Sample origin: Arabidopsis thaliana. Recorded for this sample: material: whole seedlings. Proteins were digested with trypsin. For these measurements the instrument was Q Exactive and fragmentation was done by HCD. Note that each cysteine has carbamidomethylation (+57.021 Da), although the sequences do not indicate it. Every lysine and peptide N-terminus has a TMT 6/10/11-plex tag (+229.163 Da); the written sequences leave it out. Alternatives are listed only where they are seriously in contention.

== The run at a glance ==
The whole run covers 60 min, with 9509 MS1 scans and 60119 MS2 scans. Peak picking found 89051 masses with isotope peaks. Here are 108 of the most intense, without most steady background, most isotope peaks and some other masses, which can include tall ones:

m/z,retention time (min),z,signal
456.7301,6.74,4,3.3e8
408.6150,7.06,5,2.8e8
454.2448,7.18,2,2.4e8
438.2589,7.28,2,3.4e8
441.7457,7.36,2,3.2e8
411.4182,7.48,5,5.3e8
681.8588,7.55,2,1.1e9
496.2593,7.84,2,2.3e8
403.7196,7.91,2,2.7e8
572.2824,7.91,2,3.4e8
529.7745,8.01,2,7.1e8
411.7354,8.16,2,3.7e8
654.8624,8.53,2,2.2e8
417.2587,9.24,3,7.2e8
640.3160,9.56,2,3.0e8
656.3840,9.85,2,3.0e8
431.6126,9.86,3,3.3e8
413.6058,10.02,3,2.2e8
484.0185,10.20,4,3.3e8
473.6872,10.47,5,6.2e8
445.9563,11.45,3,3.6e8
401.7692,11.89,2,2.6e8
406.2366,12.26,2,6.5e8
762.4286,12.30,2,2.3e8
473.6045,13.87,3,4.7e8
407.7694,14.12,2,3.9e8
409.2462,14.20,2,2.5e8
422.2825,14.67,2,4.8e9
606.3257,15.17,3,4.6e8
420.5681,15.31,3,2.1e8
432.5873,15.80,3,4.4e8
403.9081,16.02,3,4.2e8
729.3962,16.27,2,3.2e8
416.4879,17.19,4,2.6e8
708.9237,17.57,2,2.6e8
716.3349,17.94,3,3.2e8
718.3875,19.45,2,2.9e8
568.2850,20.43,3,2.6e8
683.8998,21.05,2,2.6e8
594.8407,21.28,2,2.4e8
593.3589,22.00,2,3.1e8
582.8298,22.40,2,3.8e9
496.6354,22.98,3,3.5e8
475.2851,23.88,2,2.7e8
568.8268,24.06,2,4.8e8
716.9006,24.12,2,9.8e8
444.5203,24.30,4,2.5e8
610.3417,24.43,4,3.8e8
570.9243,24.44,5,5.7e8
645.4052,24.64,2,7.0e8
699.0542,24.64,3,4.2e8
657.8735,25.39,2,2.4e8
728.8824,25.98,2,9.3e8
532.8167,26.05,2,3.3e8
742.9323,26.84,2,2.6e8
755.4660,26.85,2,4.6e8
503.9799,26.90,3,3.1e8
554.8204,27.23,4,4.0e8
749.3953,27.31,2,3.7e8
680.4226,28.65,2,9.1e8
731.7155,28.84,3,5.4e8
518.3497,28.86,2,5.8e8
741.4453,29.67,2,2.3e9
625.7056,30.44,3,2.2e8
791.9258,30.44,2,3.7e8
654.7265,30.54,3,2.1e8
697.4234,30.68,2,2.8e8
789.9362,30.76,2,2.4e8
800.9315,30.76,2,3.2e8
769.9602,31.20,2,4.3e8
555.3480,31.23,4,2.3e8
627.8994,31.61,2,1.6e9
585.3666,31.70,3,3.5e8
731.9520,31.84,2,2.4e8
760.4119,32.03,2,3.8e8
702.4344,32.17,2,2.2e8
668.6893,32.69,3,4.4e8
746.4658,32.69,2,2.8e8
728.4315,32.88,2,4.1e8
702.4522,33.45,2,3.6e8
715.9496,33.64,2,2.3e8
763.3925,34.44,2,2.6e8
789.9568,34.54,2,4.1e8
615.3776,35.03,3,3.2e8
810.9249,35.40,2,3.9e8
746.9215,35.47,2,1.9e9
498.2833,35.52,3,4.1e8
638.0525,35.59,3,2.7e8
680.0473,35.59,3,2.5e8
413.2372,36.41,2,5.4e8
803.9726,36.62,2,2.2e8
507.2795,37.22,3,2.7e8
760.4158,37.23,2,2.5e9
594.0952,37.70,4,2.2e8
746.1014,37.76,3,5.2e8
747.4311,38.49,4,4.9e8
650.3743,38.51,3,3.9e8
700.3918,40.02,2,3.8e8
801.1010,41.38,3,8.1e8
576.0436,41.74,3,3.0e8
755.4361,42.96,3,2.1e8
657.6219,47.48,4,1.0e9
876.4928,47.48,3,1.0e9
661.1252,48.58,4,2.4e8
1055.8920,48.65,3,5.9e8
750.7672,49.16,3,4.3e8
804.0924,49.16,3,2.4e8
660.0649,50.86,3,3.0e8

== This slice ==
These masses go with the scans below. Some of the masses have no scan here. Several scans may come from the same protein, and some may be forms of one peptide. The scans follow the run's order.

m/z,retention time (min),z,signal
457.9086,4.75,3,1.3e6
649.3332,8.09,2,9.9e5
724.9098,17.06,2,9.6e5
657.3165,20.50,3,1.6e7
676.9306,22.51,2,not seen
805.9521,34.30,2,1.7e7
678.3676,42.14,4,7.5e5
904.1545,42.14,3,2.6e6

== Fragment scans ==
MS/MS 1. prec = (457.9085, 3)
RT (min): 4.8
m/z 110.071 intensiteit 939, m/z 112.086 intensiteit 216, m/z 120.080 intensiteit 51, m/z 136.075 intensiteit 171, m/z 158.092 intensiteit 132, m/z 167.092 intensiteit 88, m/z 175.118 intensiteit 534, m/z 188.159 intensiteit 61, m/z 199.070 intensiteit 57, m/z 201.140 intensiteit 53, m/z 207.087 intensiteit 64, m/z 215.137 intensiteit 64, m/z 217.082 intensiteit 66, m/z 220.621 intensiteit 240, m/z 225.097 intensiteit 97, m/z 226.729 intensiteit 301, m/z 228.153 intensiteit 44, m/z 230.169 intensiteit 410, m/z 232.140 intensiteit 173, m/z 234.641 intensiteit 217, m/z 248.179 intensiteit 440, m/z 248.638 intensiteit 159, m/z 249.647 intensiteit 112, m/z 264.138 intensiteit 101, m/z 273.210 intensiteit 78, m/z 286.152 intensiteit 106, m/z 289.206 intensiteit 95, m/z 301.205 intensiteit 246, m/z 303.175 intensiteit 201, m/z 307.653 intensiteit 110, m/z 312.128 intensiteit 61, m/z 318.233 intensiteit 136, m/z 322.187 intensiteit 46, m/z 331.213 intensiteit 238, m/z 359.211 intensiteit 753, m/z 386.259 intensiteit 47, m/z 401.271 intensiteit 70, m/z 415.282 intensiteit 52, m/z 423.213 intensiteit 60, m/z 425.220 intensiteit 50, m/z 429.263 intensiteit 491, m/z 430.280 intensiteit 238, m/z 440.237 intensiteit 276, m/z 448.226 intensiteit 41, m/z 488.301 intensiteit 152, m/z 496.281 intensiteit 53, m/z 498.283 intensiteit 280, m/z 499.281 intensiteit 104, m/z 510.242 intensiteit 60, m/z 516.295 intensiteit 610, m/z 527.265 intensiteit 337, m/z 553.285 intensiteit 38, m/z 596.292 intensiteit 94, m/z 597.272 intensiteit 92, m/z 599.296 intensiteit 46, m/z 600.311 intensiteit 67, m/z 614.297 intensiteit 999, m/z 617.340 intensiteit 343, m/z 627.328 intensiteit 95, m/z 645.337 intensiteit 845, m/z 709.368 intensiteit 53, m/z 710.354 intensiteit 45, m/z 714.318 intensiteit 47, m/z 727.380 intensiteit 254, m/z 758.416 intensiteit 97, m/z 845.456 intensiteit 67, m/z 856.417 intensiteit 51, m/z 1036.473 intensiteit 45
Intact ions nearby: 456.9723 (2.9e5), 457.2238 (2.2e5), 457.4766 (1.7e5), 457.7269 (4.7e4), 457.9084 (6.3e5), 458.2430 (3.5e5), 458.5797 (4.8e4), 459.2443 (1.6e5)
Candidates, best first:
* AQSELSSHQR, probability 99%
What each peak is: 110.071 [immonium H], 112.086 [immonium R-17], 158.092 [y1-17], 175.118 [y1], 199.070 [int SE-18], 207.087 [int SH-18], 217.082 [int SE], 220.621 [y3^2], 225.097 [int SH], 230.169 [intact tag], 264.138 [y4^2], 273.210 [a1], 286.152 [y2-17], 301.205 [b1], 303.175 [y2], 307.653 [y5^2], 312.128 [int SSH], 401.271 [a2], 423.213 [y3-17], 429.263 [b2], 440.237 [y3], 488.301 [a3], 498.283 [b3-18], 499.281 [b3-18 iso1], 510.242 [y4-17], 516.295 [b3], 527.265 [y4], 596.292 [y5-18], 597.272 [y5-17], 599.296 [b9^2], 614.297 [y5], 617.340 [a4], 627.328 [b4-18], 645.337 [b4], 709.368 [y6-18], 710.354 [y6-17], 727.380 [y6], 758.416 [b5], 845.456 [b6], 856.417 [y7]

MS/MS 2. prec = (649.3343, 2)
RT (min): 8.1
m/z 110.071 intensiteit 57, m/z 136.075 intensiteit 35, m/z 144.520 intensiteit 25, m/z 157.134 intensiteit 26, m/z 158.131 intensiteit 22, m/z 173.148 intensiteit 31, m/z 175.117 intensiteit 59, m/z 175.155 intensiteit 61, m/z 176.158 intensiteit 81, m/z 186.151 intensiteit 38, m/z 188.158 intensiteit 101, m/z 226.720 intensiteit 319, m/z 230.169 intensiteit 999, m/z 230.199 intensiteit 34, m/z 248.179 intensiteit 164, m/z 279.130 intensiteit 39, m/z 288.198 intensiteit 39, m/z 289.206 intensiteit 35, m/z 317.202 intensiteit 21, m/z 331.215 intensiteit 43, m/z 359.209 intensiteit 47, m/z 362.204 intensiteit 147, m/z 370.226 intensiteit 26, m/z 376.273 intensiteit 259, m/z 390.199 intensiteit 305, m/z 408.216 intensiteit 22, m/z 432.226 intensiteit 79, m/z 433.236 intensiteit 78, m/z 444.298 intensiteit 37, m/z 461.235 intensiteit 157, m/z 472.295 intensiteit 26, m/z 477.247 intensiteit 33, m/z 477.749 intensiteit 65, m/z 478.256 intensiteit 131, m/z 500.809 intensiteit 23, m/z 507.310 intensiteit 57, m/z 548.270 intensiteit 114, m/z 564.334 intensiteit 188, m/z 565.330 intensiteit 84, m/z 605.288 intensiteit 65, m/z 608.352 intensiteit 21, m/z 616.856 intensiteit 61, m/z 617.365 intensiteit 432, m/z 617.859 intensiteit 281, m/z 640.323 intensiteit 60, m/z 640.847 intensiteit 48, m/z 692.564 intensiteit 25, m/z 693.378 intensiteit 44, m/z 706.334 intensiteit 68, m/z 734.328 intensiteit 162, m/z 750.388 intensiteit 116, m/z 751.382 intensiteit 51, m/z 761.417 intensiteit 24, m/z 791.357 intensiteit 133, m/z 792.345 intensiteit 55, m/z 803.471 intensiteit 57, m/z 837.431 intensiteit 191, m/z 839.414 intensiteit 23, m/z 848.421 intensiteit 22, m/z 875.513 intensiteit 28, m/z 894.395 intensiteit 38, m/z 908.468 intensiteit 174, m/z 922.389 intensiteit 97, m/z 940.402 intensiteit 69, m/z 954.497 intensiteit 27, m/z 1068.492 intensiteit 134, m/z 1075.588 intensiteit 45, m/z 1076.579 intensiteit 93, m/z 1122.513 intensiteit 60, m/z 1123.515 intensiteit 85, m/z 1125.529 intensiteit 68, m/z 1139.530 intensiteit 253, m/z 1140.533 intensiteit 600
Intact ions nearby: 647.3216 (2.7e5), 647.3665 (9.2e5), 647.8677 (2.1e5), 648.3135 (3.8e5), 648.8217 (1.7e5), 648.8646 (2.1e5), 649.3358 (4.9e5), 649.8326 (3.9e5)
Candidates, best first:
* CASGEGMK, probability 99%
What each peak is: 230.169 [intact tag], 362.204 [a1], 376.273 [y1], 390.199 [b1], 433.236 [a2], 461.235 [b2], 507.310 [y2], 548.270 [b3], 564.334 [y3], 565.330 [y3 iso1], 605.288 [b4], 640.323 [prec-18^2], 693.378 [y4], 706.334 [a5], 734.328 [b5], 750.388 [y5], 751.382 [y5 iso1], 791.357 [b6], 837.431 [y6], 894.395 [a7], 908.468 [y7], 922.389 [b7]

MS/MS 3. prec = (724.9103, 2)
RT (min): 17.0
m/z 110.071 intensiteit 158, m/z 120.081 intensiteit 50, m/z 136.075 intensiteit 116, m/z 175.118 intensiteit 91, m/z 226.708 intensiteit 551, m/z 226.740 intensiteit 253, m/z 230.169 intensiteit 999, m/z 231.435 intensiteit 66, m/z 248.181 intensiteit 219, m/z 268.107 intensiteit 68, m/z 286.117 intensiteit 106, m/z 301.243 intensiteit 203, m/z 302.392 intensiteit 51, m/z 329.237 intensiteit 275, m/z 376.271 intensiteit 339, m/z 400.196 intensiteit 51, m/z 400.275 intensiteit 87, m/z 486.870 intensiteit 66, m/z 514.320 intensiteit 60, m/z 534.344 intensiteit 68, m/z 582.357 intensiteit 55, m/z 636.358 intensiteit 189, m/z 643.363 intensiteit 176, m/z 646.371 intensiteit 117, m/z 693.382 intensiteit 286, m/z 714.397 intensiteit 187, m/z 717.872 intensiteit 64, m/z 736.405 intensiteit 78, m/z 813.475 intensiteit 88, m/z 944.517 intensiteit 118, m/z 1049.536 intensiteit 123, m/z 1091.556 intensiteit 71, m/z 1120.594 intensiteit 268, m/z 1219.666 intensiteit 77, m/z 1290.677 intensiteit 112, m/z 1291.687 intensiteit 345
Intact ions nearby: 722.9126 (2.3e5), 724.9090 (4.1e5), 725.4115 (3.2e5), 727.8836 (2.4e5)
Candidates, best first:
* VAGGEAVMEK, probability 99%
What each peak is: 230.169 [intact tag], 301.243 [a1], 329.237 [b1], 376.271 [y1], 400.275 [b2], 514.320 [b4], 636.358 [y3], 643.363 [b5], 714.397 [b6], 813.475 [b7], 944.517 [b8], 1049.536 [y8], 1120.594 [y9]

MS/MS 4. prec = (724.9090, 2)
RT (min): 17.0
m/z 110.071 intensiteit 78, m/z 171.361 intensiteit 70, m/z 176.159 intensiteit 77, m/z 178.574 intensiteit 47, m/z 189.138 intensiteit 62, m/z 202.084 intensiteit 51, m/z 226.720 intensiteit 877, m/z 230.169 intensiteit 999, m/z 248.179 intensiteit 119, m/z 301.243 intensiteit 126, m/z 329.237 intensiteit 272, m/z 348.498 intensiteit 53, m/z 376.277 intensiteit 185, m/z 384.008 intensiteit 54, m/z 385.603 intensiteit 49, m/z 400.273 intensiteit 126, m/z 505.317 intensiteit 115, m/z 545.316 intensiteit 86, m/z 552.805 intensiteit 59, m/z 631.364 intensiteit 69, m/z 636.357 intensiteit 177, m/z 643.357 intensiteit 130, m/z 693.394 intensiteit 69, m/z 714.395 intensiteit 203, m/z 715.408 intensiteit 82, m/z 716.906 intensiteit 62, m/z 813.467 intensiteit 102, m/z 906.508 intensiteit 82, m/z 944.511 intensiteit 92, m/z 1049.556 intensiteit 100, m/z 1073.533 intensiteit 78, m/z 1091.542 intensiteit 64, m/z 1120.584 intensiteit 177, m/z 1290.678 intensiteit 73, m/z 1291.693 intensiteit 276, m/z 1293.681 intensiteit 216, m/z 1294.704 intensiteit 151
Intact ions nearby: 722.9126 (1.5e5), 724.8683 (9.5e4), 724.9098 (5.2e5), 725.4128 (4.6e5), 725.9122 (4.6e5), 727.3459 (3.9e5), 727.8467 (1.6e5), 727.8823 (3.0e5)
Same precursor as scan 3 and at about the same time. Shared peaks include that scan's b5, b6, b7, b8, y1, y3, y8 and y9.
Candidates, best first:
* VAGGEAVMEK, probability 99%
What each peak is: 230.169 [intact tag], 301.243 [a1], 329.237 [b1], 376.277 [y1], 400.273 [b2], 505.317 [y2], 636.357 [y3], 643.357 [b5], 714.395 [b6], 715.408 [b6 iso1], 813.467 [b7], 944.511 [b8], 1049.556 [y8], 1073.533 [b9], 1120.584 [y9]

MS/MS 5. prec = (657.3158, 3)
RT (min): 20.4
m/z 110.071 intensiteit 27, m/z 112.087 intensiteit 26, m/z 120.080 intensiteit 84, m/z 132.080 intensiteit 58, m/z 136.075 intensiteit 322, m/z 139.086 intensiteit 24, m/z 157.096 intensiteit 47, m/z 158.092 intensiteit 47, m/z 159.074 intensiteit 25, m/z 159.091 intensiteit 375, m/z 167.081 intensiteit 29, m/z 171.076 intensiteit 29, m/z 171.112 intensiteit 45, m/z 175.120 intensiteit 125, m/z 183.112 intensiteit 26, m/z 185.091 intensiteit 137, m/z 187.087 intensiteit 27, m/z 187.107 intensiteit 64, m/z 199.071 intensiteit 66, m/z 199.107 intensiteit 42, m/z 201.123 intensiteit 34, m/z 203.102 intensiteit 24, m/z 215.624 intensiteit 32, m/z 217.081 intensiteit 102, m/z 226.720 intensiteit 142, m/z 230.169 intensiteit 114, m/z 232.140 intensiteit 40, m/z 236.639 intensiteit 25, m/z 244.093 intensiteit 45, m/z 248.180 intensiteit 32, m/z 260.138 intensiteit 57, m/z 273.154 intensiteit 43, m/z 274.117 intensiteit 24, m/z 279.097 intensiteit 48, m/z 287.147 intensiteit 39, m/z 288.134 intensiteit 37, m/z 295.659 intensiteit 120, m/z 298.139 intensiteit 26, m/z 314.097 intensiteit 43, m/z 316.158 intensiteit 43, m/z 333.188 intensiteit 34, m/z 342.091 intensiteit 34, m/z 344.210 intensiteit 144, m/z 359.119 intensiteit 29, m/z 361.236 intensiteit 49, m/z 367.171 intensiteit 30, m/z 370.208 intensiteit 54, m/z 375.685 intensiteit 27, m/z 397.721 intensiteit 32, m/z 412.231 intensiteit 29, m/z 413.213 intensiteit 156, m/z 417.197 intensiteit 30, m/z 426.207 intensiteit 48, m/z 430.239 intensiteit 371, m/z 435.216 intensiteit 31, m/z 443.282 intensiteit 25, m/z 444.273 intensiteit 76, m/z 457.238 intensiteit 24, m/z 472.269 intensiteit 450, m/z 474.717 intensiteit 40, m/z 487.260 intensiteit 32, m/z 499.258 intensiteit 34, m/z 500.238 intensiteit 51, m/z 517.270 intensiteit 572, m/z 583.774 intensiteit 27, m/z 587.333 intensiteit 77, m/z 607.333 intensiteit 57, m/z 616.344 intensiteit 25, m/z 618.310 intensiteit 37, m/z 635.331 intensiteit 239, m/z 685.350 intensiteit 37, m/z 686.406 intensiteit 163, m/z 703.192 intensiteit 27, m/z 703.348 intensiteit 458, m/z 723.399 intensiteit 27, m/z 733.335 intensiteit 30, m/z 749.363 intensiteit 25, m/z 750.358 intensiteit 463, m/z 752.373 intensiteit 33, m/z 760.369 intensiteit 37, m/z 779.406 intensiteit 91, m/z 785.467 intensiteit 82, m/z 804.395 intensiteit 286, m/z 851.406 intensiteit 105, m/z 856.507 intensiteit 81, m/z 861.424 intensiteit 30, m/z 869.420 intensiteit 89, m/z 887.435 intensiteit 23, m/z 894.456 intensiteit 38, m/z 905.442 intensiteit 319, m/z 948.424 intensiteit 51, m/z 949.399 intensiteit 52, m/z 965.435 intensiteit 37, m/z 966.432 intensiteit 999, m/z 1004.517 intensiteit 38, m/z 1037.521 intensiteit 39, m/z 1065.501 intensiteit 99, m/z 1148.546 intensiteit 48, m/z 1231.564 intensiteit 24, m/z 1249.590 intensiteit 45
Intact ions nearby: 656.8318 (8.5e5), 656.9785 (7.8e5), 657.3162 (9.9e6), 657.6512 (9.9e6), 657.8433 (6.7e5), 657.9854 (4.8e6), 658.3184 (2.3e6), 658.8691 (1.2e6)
Candidates, best first:
* NQYDTDVTTWSPTGR, probability 99%
What each peak is: 112.087 [immonium R-17], 136.075 [immonium Y], 157.096 [int SP-28], 158.092 [y1-17], 159.074 [int TG], 159.091 [immonium W], 167.081 [int SP-18], 171.112 [int PT-28], 175.120 [y1], 183.112 [int VT-18], 185.091 [int SP], 199.071 [int DT-18], 199.107 [int PT], 201.123 [int VT], 203.102 [int TT], 215.624 [y4^2], 217.081 [int DT], 230.169 [intact tag], 232.140 [y2], 260.138 [int TW-28], 274.117 [int WS], 279.097 [int YD], 288.134 [int TW], 316.158 [y3-17], 333.188 [y3], 344.210 [b1], 412.231 [y4-18], 413.213 [y4-17], 417.197 [int TDVT], 430.239 [y4], 444.273 [a2], 472.269 [b2], 499.258 [y5-18], 517.270 [y5], 607.333 [a3], 618.310 [b3-17], 635.331 [b3], 703.348 [y6], 733.335 [b4-17], 750.358 [b4], 804.395 [y7], 851.406 [b5], 887.435 [y8-18], 905.442 [y8], 948.424 [b6-18], 949.399 [b6-17], 966.432 [b6], 1004.517 [y9], 1065.501 [b7], 1148.546 [b8-18], 1249.590 [b9-18]

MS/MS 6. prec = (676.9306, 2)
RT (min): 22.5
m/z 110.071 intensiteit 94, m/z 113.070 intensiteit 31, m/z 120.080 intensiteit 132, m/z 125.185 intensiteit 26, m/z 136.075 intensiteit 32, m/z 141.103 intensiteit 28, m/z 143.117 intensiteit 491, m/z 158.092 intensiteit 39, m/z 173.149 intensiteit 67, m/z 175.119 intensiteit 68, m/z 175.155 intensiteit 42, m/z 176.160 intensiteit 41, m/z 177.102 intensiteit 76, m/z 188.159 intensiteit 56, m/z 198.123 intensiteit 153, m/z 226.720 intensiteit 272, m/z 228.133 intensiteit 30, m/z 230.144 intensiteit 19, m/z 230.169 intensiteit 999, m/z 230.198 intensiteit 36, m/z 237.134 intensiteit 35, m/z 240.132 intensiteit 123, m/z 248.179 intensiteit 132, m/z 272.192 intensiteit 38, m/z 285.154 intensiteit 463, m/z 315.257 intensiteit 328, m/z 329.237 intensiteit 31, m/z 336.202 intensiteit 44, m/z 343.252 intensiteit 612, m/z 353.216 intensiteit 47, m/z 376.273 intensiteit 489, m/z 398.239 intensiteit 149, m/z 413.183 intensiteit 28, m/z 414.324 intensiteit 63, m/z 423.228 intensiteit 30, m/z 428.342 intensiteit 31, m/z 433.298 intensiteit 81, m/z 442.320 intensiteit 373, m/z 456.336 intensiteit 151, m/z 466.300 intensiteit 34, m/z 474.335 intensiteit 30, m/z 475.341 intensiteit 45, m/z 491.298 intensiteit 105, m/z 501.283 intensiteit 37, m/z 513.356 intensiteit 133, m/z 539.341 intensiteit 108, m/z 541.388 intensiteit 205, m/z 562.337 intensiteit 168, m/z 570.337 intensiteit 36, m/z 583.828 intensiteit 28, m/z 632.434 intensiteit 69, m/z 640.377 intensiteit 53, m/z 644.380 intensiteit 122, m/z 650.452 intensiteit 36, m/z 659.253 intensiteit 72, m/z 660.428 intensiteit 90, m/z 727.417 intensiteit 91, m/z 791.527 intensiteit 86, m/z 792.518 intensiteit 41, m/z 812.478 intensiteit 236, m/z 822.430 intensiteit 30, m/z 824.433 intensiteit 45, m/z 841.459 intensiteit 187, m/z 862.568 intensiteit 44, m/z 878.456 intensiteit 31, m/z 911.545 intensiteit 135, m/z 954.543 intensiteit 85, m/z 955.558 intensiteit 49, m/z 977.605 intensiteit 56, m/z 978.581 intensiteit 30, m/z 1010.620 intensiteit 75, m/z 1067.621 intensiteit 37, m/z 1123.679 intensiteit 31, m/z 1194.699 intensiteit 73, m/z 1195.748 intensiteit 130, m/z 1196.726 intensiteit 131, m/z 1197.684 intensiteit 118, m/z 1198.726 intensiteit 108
Candidates, best first:
* LVVHLADK, probability 90%
What each peak is: 110.071 [immonium H], 230.169 [intact tag], 315.257 [a1], 336.202 [int VVH], 343.252 [b1], 376.273 [y1], 414.324 [a2], 442.320 [b2], 491.298 [y2], 541.388 [b3], 562.337 [y3], 791.527 [b5], 792.518 [b5 iso1], 812.478 [y5], 862.568 [b6], 911.545 [y6], 1010.620 [y7]

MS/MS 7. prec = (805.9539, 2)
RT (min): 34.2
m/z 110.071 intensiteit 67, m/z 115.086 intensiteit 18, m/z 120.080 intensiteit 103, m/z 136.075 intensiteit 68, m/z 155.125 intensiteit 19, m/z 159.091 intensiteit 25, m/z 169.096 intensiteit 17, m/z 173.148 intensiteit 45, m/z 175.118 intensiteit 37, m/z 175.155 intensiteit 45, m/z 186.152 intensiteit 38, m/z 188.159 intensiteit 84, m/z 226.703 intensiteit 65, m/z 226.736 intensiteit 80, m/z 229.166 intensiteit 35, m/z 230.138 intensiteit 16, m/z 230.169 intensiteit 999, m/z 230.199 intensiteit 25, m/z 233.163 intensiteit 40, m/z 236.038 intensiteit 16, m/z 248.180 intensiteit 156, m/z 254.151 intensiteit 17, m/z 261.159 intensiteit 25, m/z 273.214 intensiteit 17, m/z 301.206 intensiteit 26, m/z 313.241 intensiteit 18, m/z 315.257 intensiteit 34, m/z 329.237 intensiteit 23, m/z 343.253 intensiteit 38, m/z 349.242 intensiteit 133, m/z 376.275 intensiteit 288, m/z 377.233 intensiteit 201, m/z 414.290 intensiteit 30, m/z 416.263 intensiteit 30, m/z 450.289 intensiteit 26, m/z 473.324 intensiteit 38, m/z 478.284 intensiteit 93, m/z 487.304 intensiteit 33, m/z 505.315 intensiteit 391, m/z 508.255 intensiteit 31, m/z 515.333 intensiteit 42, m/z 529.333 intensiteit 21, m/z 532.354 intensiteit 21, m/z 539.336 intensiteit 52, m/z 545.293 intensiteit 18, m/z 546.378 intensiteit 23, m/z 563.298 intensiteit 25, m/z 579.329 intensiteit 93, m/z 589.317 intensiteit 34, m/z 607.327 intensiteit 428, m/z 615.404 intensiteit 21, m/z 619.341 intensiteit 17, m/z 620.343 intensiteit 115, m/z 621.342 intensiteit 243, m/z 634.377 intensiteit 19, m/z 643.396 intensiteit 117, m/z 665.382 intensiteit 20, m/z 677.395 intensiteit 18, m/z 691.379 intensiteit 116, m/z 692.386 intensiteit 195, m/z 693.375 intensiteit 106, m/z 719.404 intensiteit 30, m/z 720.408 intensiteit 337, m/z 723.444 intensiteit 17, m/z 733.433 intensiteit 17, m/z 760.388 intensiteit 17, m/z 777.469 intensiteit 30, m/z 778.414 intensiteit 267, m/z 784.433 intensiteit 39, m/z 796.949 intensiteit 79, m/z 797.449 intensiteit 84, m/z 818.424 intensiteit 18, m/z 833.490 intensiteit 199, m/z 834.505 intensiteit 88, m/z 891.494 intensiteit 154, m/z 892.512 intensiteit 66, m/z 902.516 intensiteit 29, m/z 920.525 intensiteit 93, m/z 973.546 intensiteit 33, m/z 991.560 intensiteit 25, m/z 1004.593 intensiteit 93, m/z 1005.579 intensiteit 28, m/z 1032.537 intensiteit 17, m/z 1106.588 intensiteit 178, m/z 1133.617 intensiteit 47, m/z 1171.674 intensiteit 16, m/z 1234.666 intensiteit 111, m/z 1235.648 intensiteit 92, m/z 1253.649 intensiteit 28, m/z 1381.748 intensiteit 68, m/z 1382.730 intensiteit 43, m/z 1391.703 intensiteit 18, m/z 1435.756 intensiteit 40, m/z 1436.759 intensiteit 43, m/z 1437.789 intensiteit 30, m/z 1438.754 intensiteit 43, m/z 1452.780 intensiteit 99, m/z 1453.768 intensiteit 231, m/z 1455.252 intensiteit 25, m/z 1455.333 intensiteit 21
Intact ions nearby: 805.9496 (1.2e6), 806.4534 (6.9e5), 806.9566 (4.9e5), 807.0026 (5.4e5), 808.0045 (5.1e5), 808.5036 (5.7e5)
Candidates, best first:
* FTELLSADEK, probability 99%
What each peak is: 120.080 [immonium F], 230.169 [intact tag], 349.242 [a1], 376.275 [y1], 377.233 [b1], 450.289 [a2], 478.284 [b2], 487.304 [y2-18], 505.315 [y2], 579.329 [a3], 589.317 [b3-18], 607.327 [b3], 620.343 [y3], 691.379 [y4], 720.408 [b4], 778.414 [y5], 796.949 [prec-18^2], 797.449 [prec-18^2 iso1], 833.490 [b5], 834.505 [b5 iso1], 891.494 [y6], 892.512 [y6 iso1], 902.516 [b6-18], 920.525 [b6], 973.546 [b7-18], 991.560 [b7], 1106.588 [b8], 1133.617 [y8], 1234.666 [y9]

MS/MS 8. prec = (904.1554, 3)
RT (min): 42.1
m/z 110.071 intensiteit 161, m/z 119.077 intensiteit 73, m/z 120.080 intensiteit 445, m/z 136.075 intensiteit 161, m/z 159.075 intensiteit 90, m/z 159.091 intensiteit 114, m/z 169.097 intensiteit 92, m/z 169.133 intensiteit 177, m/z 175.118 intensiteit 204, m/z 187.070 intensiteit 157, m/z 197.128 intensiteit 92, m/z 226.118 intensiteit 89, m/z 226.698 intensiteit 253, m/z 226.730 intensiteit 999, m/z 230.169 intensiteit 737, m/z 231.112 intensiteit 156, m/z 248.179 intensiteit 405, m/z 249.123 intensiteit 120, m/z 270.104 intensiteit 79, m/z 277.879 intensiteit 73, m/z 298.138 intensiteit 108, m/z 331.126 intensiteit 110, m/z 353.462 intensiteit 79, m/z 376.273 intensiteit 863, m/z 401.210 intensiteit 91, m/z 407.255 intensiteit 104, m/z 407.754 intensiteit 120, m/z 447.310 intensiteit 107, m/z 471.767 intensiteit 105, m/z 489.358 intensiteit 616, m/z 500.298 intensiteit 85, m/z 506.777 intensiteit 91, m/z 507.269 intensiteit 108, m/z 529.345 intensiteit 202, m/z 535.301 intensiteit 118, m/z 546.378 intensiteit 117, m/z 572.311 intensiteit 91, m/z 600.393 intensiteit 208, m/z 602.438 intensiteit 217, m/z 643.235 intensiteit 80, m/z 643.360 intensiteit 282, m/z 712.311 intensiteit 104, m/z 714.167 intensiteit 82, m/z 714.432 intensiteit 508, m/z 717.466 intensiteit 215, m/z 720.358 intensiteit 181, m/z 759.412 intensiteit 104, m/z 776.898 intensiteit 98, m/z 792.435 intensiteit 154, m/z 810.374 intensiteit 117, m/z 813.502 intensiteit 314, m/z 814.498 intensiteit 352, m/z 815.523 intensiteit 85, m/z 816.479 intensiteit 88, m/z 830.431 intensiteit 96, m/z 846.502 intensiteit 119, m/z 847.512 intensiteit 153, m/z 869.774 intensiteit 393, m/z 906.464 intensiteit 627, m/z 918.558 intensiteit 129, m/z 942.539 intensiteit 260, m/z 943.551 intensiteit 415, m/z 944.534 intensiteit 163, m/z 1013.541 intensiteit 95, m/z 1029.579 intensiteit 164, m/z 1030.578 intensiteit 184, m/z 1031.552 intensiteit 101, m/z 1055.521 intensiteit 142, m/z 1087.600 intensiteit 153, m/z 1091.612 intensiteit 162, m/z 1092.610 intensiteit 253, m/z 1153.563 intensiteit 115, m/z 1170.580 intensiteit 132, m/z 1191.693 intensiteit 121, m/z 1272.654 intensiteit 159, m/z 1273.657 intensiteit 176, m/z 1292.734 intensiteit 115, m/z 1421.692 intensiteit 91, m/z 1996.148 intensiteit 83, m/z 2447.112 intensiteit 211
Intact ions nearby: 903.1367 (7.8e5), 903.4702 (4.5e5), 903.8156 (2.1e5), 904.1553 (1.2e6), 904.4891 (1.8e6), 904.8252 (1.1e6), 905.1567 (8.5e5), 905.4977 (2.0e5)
Candidates, best first:
* VTVANVESGGEFTVSSAEDILK, probability 99%
What each peak is: 120.080 [immonium F], 230.169 [intact tag], 331.126 [int ESGG], 376.273 [y1], 489.358 [y2], 529.345 [b3], 600.393 [b4], 602.438 [y3], 714.432 [b5], 717.466 [y4], 813.502 [b6], 846.502 [y5], 942.539 [b7], 1029.579 [b8], 1030.578 [b8 iso1], 1091.612 [y8], 1272.654 [b11], 1273.657 [b11 iso1]

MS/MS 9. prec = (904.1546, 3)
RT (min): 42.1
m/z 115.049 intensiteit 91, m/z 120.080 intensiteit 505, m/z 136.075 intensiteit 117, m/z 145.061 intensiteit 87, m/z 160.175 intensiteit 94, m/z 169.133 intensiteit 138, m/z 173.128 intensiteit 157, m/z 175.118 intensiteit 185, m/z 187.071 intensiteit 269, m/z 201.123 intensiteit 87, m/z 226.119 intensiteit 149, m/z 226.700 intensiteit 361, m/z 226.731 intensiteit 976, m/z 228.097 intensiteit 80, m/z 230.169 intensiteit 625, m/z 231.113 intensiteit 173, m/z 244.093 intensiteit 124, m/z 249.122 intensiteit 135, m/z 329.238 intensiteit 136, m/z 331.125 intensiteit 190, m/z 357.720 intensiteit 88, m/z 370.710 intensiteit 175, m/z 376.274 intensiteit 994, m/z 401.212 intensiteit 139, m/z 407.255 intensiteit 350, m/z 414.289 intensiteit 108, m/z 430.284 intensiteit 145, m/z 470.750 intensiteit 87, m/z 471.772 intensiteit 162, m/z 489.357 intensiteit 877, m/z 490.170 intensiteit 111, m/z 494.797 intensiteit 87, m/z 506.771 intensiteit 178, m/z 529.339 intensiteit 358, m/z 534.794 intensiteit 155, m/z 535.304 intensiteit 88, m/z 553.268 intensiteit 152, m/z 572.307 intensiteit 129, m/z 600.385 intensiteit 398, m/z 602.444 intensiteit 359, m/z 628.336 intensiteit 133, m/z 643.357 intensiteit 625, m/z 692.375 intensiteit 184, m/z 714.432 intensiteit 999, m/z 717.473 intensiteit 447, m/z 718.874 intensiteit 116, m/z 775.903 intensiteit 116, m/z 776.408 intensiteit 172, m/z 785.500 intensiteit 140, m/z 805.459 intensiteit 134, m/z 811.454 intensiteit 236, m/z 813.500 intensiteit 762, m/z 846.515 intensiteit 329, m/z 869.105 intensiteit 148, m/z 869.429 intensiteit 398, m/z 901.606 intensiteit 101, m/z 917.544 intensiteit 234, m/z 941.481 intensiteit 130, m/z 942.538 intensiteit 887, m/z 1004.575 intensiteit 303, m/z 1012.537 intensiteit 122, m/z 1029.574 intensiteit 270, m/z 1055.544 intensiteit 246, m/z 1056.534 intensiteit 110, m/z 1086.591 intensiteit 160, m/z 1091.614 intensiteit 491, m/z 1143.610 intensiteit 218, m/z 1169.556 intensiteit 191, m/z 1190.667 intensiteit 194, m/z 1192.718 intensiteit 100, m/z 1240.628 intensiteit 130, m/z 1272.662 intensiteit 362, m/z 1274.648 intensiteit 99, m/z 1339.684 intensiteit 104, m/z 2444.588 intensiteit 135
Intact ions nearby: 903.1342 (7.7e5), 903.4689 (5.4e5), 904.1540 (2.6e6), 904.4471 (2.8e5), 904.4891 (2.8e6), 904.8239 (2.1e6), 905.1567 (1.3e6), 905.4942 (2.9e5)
The same precursor as scan 8 and at about the same time. Shared peaks include that scan's b8, b11, y1, y2, y3, y4, y5 and y8.
Candidates, best first:
* VTVANVESGGEFTVSSAEDILK, probability 99%
What each peak is: 115.049 [int GG], 120.080 [immonium F], 145.061 [int SG], 173.128 [int TV-28], 187.071 [int GE], 201.123 [int TV], 230.169 [intact tag], 231.113 [int FT-18], 244.093 [int GGE], 249.122 [int FT], 329.238 [b1], 331.125 [int ESGG], 376.274 [y1], 430.284 [b2], 489.357 [y2], 600.385 [b4], 602.444 [y3], 714.432 [b5], 717.473 [y4], 775.903 [y12-17^2], 776.408 [y12-17^2 iso1], 785.500 [a6], 813.500 [b6], 846.515 [y5], 917.544 [y6], 942.538 [b7], 1004.575 [y7], 1012.537 [b8-17], 1029.574 [b8], 1086.591 [b9], 1091.614 [y8], 1143.610 [b10], 1190.667 [y9], 1272.662 [b11]

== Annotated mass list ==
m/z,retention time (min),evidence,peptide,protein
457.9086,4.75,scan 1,AQSELSSHQR,PAF1 (or a close relative)
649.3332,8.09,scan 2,CASGEGMK,a variant or close relative of DJ1E
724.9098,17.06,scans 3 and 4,VAGGEAVMEK,DJ1E
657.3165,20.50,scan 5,NQYDTDVTTWSPTGR,PAF1 (or a close relative)
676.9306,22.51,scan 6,LVVHLADK,PAF1 (or a close relative)
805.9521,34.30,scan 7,FTELLSADEK,DJ1E (or a close relative)
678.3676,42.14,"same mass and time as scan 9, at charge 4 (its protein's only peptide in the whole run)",VTVANVESGGEFTVSSAEDILK,Glutaredoxin-dependent peroxiredoxin (A0A5S9WSQ1) (rests on one peptide)
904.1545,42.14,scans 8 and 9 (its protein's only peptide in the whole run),VTVANVESGGEFTVSSAEDILK,Glutaredoxin-dependent peroxiredoxin (A0A5S9WSQ1) (rests on one peptide)

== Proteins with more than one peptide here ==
- Scans 1, 5 and 6: 3 peptides of Proteasome subunit alpha type-1-A (PAF1, P34066). These scans cover residues 4-18, 52-61 and 108-115 of its 278 residues. Each could also come from a close relative.
- Scans 2, 3, 4 and 7: 3 peptides of DJ-1 protein homolog E (DJ1E, Q9ZV19) or of its close relatives.